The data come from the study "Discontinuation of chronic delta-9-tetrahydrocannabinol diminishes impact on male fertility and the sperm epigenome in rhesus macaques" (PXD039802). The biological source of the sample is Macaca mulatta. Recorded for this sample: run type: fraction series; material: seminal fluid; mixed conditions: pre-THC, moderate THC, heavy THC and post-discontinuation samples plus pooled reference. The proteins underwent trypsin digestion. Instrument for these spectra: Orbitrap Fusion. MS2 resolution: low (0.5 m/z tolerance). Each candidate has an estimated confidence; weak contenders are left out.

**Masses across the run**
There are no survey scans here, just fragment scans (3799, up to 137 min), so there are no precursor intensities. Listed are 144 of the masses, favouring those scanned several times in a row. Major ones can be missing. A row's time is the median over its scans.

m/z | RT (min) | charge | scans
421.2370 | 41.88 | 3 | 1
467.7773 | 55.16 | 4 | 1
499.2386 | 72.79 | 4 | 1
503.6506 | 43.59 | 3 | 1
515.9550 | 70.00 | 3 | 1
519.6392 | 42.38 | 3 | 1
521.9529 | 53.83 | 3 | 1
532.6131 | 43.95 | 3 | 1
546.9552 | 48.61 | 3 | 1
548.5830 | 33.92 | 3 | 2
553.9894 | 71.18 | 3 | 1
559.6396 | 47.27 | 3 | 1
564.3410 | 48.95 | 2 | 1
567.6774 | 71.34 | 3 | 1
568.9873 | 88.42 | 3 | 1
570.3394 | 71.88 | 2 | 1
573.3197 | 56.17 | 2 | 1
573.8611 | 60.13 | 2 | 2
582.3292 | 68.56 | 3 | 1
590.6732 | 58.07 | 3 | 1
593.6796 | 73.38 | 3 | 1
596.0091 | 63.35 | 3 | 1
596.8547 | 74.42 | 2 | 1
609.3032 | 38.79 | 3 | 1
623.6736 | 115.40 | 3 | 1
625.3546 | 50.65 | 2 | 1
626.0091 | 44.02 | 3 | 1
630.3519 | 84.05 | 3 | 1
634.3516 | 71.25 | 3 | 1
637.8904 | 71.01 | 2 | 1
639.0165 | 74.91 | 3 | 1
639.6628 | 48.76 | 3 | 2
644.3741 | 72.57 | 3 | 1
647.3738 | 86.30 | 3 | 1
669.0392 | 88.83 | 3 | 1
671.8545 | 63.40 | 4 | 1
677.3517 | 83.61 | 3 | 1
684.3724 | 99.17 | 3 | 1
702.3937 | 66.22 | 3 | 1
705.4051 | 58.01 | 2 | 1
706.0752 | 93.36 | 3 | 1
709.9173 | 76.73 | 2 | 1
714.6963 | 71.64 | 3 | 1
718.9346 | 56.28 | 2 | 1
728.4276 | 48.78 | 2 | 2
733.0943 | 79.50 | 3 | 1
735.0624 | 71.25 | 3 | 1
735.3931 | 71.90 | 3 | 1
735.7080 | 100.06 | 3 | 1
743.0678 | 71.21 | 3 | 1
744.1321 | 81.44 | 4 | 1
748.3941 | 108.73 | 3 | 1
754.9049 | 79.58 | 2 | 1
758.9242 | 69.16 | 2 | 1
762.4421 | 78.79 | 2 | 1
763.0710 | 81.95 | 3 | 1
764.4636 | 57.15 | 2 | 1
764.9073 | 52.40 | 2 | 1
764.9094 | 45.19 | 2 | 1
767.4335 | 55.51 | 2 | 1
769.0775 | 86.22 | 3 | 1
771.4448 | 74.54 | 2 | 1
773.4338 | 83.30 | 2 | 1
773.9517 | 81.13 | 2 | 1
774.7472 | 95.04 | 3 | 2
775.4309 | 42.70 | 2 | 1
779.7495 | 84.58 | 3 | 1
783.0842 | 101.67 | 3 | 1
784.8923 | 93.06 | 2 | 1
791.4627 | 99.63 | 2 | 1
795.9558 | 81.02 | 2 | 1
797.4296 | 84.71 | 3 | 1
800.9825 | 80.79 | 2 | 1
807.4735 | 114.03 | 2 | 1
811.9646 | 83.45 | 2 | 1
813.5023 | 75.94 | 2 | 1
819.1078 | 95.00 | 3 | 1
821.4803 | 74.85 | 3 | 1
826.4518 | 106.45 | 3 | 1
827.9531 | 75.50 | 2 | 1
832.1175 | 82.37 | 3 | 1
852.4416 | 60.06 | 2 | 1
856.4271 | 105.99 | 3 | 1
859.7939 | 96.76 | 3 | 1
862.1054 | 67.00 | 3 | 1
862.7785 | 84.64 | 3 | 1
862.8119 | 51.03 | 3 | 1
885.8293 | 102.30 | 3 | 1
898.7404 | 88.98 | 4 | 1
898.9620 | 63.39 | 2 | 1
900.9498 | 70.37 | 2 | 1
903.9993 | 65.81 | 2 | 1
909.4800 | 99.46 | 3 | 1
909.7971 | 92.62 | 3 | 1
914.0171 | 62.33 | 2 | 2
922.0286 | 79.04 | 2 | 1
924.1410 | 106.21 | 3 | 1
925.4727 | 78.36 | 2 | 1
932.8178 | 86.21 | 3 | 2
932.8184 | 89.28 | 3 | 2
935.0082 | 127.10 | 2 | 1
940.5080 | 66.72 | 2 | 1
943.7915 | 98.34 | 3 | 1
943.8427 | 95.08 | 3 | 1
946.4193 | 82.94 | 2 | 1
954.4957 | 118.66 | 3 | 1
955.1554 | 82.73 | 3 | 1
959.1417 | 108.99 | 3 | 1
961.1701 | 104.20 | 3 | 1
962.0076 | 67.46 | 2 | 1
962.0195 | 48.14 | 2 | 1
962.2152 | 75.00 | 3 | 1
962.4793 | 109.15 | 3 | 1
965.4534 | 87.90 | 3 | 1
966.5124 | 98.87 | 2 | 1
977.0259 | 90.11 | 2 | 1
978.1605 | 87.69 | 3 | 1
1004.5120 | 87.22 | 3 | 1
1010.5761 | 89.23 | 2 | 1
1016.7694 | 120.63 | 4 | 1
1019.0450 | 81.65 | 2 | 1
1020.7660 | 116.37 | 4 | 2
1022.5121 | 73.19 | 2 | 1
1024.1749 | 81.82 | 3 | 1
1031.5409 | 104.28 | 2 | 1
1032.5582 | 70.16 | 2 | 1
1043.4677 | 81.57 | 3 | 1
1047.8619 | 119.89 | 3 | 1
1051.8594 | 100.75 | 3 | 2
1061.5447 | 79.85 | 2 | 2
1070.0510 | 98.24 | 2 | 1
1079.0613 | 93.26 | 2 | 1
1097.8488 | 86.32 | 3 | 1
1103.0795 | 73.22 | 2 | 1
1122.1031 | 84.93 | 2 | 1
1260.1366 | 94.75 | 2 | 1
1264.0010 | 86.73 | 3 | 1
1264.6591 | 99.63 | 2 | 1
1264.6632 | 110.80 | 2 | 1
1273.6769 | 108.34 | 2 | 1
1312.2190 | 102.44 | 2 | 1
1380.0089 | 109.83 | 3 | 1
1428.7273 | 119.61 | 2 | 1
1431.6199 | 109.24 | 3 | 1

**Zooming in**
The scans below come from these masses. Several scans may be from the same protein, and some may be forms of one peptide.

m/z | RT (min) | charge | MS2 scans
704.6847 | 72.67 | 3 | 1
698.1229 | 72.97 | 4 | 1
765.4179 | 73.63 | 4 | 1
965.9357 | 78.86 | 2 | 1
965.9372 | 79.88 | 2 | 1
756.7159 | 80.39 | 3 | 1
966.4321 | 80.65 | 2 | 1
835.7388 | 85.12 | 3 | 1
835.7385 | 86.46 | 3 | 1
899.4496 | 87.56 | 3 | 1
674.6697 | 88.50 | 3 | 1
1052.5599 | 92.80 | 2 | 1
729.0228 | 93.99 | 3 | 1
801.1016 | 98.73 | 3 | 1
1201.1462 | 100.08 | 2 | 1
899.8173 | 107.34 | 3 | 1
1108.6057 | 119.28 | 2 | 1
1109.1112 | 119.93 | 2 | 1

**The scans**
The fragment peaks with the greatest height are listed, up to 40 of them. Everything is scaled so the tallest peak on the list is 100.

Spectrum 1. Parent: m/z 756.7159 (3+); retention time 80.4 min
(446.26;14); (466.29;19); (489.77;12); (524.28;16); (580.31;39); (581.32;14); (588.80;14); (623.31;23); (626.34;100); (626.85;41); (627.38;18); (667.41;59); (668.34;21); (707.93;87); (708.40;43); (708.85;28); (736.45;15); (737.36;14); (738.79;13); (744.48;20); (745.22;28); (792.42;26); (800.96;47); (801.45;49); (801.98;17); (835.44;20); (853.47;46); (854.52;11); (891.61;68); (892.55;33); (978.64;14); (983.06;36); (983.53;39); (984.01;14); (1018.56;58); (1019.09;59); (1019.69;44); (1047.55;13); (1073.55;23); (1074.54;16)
Proposed peptide: unassigned

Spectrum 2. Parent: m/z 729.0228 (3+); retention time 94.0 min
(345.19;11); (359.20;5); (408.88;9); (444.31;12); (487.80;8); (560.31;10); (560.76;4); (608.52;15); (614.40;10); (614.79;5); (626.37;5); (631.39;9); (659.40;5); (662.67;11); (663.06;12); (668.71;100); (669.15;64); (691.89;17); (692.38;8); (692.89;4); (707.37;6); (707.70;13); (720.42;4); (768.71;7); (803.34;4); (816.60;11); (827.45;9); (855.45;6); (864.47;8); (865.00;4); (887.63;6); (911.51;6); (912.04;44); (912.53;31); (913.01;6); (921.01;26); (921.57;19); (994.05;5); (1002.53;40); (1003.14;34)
Proposed peptide: [TMTpro]-AAQAAVASYNMGSNSLYY [highly likely, 90%]
Peak assignments:
345.19	y2
659.40	y5
803.34	y7
816.60	b6
408.88	b6^2+
887.63	b7
444.31	b7^2+
626.37	b10^2+
691.89	b11^2+
720.42	b12^2+
864.47	b15^2+
921.01	b16^2+
1002.53	b17^2+
560.31	b9-H2O^2+
855.45	b15-H2O^2+
912.04	b16-H2O^2+

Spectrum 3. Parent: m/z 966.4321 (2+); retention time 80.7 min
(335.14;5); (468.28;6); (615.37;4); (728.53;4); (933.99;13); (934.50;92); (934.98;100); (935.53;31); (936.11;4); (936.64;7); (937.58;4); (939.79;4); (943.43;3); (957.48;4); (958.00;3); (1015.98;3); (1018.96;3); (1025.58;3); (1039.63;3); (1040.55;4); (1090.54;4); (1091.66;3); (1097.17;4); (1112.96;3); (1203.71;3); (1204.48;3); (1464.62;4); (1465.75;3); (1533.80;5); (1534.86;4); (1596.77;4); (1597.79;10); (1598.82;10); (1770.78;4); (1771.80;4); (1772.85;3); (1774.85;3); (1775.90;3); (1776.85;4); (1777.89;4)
Proposed peptide: none found

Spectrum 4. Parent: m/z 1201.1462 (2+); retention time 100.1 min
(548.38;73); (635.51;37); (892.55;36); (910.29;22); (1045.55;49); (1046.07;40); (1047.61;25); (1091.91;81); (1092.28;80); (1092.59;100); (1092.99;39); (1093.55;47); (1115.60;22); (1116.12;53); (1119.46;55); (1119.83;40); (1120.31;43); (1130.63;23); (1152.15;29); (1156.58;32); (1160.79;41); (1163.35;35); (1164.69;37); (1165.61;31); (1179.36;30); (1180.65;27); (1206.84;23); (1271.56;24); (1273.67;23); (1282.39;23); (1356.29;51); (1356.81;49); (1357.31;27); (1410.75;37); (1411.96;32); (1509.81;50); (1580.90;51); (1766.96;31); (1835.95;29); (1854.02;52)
Proposed peptide: [TMTpro]-EIEGSQVTFDVAWSPK[TMTpro] [highly likely, 90%]
Peak assignments:
548.38	y2
635.51	y3
892.55	y5
1047.61	b7
1410.75	b10
1509.81	b11
1580.90	b12
1766.96	b13
1854.02	b14
1130.63	b8-H2O
1835.95	b14-H2O

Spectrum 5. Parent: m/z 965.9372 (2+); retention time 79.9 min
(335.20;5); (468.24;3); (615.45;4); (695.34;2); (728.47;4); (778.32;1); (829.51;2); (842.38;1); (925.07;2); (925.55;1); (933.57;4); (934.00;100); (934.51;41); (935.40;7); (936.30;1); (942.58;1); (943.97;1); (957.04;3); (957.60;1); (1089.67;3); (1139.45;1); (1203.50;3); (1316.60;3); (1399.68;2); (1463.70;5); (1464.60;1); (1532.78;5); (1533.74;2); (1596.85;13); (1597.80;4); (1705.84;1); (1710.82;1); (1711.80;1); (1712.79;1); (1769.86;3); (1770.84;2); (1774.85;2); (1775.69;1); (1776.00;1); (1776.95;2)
Proposed peptide: [TMTpro]-YFLTMEM[Oxidation]GSTDC[Carbamidomethyl]R [almost certain, 99%]
Peak assignments:
335.20	y2
1203.50	y10
1316.60	y11
468.24	b1
615.45	b2
728.47	b3
829.51	b4
1089.67	b6
1596.85	b11
942.58	b5-H2O
957.04	prec-H2O^2+
1597.80	b11 iso1

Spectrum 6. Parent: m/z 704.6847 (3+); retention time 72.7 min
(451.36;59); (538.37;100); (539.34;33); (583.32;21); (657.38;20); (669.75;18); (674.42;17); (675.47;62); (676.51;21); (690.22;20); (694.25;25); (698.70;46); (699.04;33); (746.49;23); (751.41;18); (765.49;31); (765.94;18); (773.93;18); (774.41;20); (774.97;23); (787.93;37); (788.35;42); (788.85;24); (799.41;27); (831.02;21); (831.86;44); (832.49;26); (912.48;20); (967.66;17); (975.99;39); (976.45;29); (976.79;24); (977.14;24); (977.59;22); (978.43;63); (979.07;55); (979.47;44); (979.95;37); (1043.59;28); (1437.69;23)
Proposed peptide: [TMTpro]-YDSELMC[Carbamidomethyl]YAHSK[TMTpro] [almost certain, 99%]
Peak assignments:
451.36	y1
538.37	y2
675.47	y3
746.49	y4
657.38	y8^2+
765.49	y10^2+
583.32	b2
799.41	b4
912.48	b5
1043.59	b6
1437.69	b9
787.93	b10^2+
831.86	b11^2+
698.70	prec-H2O^3+
539.34	y2 iso1
676.51	y3 iso1

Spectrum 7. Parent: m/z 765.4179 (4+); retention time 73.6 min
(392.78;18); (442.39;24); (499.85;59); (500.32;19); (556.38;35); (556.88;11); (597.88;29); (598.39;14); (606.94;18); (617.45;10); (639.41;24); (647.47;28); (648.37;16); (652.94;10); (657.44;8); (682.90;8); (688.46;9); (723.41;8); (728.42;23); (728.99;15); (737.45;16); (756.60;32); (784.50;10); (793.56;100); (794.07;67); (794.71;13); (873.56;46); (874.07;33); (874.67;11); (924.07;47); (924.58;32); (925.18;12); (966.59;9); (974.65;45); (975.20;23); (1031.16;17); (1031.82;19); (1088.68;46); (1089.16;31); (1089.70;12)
Proposed peptide: [TMTpro]-VAGDHVDLTTC[Carbamidomethyl]PLAAGAQQEK[TMTpro]LR [almost certain, 99%]
Peak assignments:
617.45	y8^2+
652.94	y9^2+
688.46	y10^2+
793.56	y12^2+
873.56	y13^2+
924.07	y14^2+
974.65	y15^2+
1031.16	y16^2+
1088.68	y17^2+
647.47	b4
784.50	b5
392.78	b5^2+
442.39	b6^2+
499.85	b7^2+
556.38	b8^2+
606.94	b9^2+
657.44	b10^2+
737.45	b11^2+
728.42	b11-H2O^2+

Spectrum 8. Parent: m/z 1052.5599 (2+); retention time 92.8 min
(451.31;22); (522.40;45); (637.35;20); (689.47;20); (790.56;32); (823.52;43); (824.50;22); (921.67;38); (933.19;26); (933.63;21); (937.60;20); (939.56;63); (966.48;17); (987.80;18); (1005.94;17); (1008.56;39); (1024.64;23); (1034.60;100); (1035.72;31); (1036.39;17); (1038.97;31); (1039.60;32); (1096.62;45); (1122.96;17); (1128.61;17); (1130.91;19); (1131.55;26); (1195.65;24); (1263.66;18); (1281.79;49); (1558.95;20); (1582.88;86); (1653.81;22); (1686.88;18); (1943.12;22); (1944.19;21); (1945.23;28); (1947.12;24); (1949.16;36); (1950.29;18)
Proposed peptide: [TMTpro]-LQFSEVGTDWDAK[TMTpro] [almost certain, 99%]
Peak assignments:
451.31	y1
522.40	y2
637.35	y3
823.52	y4
1039.60	y6
1096.62	y7
1195.65	y8
1558.95	y11
1686.88	y12
1008.56	b6
1281.79	b9
1582.88	b11
1653.81	b12
1263.66	b9-H2O
824.50	y4 iso1

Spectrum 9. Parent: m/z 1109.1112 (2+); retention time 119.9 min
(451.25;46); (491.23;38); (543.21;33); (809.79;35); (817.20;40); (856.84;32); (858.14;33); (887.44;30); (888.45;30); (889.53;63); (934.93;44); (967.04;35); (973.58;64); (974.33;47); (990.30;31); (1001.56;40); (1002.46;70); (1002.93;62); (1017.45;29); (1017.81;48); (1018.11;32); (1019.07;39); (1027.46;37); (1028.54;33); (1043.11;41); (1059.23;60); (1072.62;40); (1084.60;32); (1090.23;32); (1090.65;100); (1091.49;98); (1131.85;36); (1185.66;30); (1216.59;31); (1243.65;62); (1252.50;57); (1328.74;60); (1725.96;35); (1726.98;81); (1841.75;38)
Proposed peptide: [TMTpro]-ADSFYIIESGEVSILIR picked at isotope +1 [more likely than not, 75%] or another sequence or form [less likely, 25%]
Peak assignments:
973.58	y9
1328.74	y12
1725.96	y15
491.23	b2
888.45	b5
1001.56	b6
1243.65	b8

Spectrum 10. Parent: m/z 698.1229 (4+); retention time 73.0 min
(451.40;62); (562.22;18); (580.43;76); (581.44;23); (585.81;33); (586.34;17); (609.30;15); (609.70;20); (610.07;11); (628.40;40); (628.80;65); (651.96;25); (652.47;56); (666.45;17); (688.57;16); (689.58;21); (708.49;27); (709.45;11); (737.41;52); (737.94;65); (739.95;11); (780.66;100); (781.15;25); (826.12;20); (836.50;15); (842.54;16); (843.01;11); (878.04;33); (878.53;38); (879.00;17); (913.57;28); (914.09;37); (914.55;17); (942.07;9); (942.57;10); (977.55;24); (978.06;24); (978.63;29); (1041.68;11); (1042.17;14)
Proposed peptide: [TMTpro]-VAGDHVDLTTC[Carbamidomethyl]PLAAGAQQEK[TMTpro] [almost certain, 99%]
Peak assignments:
451.40	y1
580.43	y2
708.49	y3
836.50	y4
737.41	b11^2+
842.54	b13^2+
878.04	b14^2+
913.57	b15^2+
942.07	b16^2+
977.55	b17^2+
1041.68	b18^2+
581.44	y2 iso1
709.45	y3 iso1

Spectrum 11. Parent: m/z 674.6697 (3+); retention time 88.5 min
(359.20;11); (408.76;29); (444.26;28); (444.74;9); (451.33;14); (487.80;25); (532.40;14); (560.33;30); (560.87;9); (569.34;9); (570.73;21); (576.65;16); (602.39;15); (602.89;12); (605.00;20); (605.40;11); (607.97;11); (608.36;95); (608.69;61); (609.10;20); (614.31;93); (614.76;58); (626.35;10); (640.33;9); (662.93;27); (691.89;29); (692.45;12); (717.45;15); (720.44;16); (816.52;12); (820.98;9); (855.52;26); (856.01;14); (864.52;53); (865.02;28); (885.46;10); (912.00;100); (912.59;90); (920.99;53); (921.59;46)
Compared with scan 2, this peptide measures about 163.06 Da lighter. Shared peaks include scan 2's b6, b10^2+, b11^2+, b12^2+, b15^2+ and b16^2+. Moved by the same mass: scan 2's y7 to 640.33 (y6 here).
Proposed peptide: [TMTpro]-AAQAAVASYNMGSNSLY [highly likely, 90%]
Peak assignments:
640.33	y6
885.46	y8
717.45	b5
816.52	b6
487.80	b8^2+
569.34	b9^2+
626.35	b10^2+
691.89	b11^2+
720.44	b12^2+
820.98	b14^2+
864.52	b15^2+
920.99	b16^2+
560.33	b9-H2O^2+
855.52	b15-H2O^2+
912.00	b16-H2O^2+

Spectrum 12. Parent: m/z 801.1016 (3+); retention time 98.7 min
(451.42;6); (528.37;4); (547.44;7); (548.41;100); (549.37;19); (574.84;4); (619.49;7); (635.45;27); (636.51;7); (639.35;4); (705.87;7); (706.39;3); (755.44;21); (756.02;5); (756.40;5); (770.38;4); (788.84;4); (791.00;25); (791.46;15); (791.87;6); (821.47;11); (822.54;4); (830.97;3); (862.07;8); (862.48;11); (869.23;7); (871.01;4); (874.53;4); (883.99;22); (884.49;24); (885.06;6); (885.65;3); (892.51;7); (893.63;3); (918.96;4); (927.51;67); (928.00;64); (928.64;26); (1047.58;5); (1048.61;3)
The same neutral mass as scan 4, in a different charge state. Shared peaks include scan 4's b7, y2, y3 and y5.
Proposed peptide: [TMTpro]-EIEGSQVTFDVAWSPK[TMTpro] [almost certain, 99%]
Peak assignments:
451.42	y1
548.41	y2
635.45	y3
821.47	y4
892.51	y5
547.44	b2
1047.58	b7
574.84	b8^2+
705.87	b10^2+
755.44	b11^2+
791.00	b12^2+
883.99	b13^2+
927.51	b14^2+
874.53	y5-H2O
639.35	b9-H2O^2+
549.37	y2 iso1
636.51	y3 iso1
822.54	y4 iso1
893.63	y5 iso1
1048.61	b7 iso1

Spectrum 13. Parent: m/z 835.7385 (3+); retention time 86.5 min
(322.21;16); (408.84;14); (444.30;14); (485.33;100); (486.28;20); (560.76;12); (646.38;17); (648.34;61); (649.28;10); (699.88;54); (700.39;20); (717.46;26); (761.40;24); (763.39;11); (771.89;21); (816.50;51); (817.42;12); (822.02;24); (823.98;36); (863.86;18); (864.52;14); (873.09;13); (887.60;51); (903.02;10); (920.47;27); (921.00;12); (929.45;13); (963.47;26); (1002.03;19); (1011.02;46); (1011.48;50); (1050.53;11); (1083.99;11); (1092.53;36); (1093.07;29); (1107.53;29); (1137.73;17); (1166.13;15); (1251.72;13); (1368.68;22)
Against scan 2, this peptide measures about 320.15 Da heavier. Shared peaks include scan 2's b6, b6^2+, b7 and b7^2+.
Proposed peptide: [TMTpro]-AAQAAVASYNM[Oxidation]GSN[Deamidated]SLYYFR [highly likely, 95%]
Peak assignments:
322.21	y2
485.33	y3
648.34	y4
761.40	y5
963.47	y7
1050.53	y8
1107.53	y9
1368.68	y11
646.38	b4
717.46	b5
816.50	b6
408.84	b6^2+
887.60	b7
444.30	b7^2+
1137.73	b9
1251.72	b10
699.88	b11^2+
771.89	b13^2+
873.09	b15^2+
929.45	b16^2+
1011.48	b17^2+
1092.53	b18^2+
1166.13	b19^2+
863.86	b15-H2O^2+
920.47	b16-H2O^2+
1002.03	b17-H2O^2+
486.28	y3 iso1
649.28	y4 iso1
817.42	b6 iso1

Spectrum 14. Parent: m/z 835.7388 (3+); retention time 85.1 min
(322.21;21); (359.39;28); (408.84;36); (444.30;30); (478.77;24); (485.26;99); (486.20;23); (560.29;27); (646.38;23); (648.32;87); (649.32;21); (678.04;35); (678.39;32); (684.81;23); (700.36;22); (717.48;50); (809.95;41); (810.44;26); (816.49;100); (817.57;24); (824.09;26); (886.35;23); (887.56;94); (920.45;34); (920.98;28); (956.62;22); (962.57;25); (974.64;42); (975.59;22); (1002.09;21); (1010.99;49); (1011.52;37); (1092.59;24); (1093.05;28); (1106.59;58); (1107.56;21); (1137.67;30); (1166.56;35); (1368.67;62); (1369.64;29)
The same precursor as scan 13. A modification may sit on another residue here, which would move the fragments between the two sites. Shared peaks include that scan's b7, b9, b17^2+, b18^2+, y2, y3, y4 and y11.
Proposed peptide: [TMTpro]-AAQAAVASYN[Deamidated]M[Oxidation]GSNSLYYFR [highly likely, 95%]
Peak assignments:
322.21	y2
485.26	y3
648.32	y4
962.57	y7
1106.59	y9
1368.67	y11
684.81	y11^2+
809.95	y13^2+
646.38	b4
717.48	b5
359.39	b5^2+
816.49	b6
408.84	b6^2+
887.56	b7
974.64	b8
1137.67	b9
1010.99	b17^2+
1092.59	b18^2+
956.62	b8-H2O
920.45	b16-H2O^2+
1002.09	b17-H2O^2+
700.36	b11^2+ or b5-NH3
486.20	y3 iso1
649.32	y4 iso1
817.57	b6 iso1
975.59	b8 iso1
1107.56	y9 iso1
1369.64	y11 iso1

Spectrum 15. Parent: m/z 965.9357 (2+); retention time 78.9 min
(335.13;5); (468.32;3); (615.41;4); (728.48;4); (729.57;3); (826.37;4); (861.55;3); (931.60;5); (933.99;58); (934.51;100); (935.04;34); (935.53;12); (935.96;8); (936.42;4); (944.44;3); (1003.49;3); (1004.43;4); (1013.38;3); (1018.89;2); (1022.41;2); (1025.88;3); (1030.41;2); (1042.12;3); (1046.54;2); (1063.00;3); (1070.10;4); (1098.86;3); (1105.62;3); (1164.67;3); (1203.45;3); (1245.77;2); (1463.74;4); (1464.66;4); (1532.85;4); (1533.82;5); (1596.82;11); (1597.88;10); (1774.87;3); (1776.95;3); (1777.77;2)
Same precursor as scan 5. A modification may sit on another residue here, which would move the fragments between the two sites. The peaks in common include scan 5's b1, b2, b3, b11, y2 and y10.
Proposed peptide: [TMTpro]-YFLTM[Oxidation]EMGSTDC[Carbamidomethyl]R [highly likely, 90%]
Peak assignments:
335.13	y2
826.37	y7
1203.45	y10
468.32	b1
615.41	b2
728.48	b3
1105.62	b6
1596.82	b11
1597.88	b11 iso1

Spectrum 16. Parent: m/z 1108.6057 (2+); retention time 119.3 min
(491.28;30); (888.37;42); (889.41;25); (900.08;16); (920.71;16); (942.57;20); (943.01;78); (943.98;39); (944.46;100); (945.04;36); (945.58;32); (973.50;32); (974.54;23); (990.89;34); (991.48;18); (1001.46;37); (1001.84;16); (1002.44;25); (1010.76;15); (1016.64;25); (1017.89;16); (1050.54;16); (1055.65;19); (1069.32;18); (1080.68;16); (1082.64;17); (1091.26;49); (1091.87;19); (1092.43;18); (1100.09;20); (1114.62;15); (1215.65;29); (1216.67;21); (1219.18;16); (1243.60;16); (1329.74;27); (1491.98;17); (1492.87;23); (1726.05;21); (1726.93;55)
Proposed peptide: [TMTpro]-ADSFYIIESGEVSILIR [highly likely, 90%]
Peak assignments:
973.50	y9
1215.65	y11
1491.98	y13
1726.05	y15
491.28	b2
888.37	b5
1001.46	b6
1114.62	b7
1243.60	b8
889.41	b5 iso1
974.54	y9 iso1
1216.67	y11 iso1

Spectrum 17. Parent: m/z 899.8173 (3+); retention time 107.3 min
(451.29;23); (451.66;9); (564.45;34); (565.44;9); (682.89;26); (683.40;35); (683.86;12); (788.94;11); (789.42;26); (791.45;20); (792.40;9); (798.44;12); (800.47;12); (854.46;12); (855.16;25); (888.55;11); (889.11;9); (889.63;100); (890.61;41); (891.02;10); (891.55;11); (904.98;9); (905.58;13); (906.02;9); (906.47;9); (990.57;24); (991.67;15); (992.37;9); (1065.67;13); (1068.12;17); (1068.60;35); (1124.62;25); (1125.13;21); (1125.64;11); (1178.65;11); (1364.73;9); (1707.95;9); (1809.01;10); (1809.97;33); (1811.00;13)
Proposed peptide: [TMTpro]-SEQAALC[Carbamidomethyl]NWTELTPEVLK[TMTpro] [almost certain, 99%]
Peak assignments:
451.29	y1
564.45	y2
889.63	y5
990.57	y6
791.45	b5
1178.65	b8
1364.73	b9
682.89	b9^2+
1707.95	b12
854.46	b12^2+
1809.01	b13
904.98	b13^2+
888.55	y12-H2O^2+
788.94	b11-H2O^2+
565.44	y2 iso1
792.40	b5 iso1
890.61	y5 iso1
991.67	y6 iso1

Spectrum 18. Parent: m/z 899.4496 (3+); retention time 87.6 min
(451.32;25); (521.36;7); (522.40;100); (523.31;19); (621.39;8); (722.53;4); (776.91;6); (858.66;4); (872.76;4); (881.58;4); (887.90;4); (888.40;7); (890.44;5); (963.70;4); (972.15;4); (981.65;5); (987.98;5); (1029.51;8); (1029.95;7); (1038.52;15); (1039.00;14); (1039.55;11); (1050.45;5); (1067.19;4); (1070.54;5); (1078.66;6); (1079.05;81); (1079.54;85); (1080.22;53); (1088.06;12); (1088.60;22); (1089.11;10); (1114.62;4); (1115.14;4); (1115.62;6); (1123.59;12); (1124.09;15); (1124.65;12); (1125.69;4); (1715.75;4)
Proposed peptide: [TMTpro]-GIGM[Oxidation]WNANC[Carbamidomethyl]LDYSGDTVAK[TMTpro] [highly likely, 90%]
Peak assignments:
451.32	y1
522.40	y2
621.39	y3
722.53	y4
981.65	y7
1050.45	b7
776.91	b11^2+
1715.75	b12
858.66	b12^2+
987.98	b15^2+
1038.52	b16^2+
1088.06	b17^2+
1123.59	b18^2+
1029.51	b16-H2O^2+
1079.05	b17-H2O^2+
1114.62	b18-H2O^2+
523.31	y2 iso1

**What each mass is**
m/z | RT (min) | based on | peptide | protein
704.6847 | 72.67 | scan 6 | [TMTpro]-YDSELMC[Carbamidomethyl]YAHSK[TMTpro] | Di-N-acetylchitobiase (G8F195)
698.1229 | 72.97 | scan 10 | [TMTpro]-VAGDHVDLTTC[Carbamidomethyl]PLAAGAQQEK[TMTpro] | CST6
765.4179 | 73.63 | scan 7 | [TMTpro]-VAGDHVDLTTC[Carbamidomethyl]PLAAGAQQEK[TMTpro]LR | CST6
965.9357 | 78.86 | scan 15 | [TMTpro]-YFLTM[Oxidation]EMGSTDC[Carbamidomethyl]R | CST6
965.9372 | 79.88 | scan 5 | [TMTpro]-YFLTMEM[Oxidation]GSTDC[Carbamidomethyl]R | CST6
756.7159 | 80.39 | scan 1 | unknown | -
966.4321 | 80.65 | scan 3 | unknown | -
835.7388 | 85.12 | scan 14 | [TMTpro]-AAQAAVASYN[Deamidated]M[Oxidation]GSNSLYYFR | CST6
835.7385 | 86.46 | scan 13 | [TMTpro]-AAQAAVASYNM[Oxidation]GSN[Deamidated]SLYYFR | CST6
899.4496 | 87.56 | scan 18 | [TMTpro]-GIGM[Oxidation]WNANC[Carbamidomethyl]LDYSGDTVAK[TMTpro] | Di-N-acetylchitobiase (G8F195)
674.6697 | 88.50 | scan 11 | [TMTpro]-AAQAAVASYNMGSNSLY | CST6
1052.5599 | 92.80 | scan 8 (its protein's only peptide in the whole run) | [TMTpro]-LQFSEVGTDWDAK[TMTpro] | XYLT1 (rests on one peptide)
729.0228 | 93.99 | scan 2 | [TMTpro]-AAQAAVASYNMGSNSLYY | CST6
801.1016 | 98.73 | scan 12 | [TMTpro]-EIEGSQVTFDVAWSPK[TMTpro] | Di-N-acetylchitobiase (G8F195)
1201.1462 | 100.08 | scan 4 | [TMTpro]-EIEGSQVTFDVAWSPK[TMTpro] | Di-N-acetylchitobiase (G8F195)
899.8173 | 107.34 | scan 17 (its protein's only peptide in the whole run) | [TMTpro]-SEQAALC[Carbamidomethyl]NWTELTPEVLK[TMTpro] | a variant or close relative of ROPN1B (rests on one peptide)
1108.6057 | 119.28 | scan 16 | [TMTpro]-ADSFYIIESGEVSILIR | PRKAR2A
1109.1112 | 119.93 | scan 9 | [TMTpro]-ADSFYIIESGEVSILIR picked at isotope +1 (uncertain) | PRKAR2A, if the peptide is right

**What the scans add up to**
- Scans 2, 5, 7, 10, 11, 13, 14 and 15: 6 peptides of Cystatin E/M (CST6, A0A5F8AIP9). These scans cover residues 59-78, 95-107 and 111-133 of its 157 residues.
- Scans 4, 6, 12 and 18: 3 peptides of Di-N-acetylchitobiase (EGK_21572, G8F195). These scans cover residues 84-95, 167-182 and 347-365 of its 382 residues.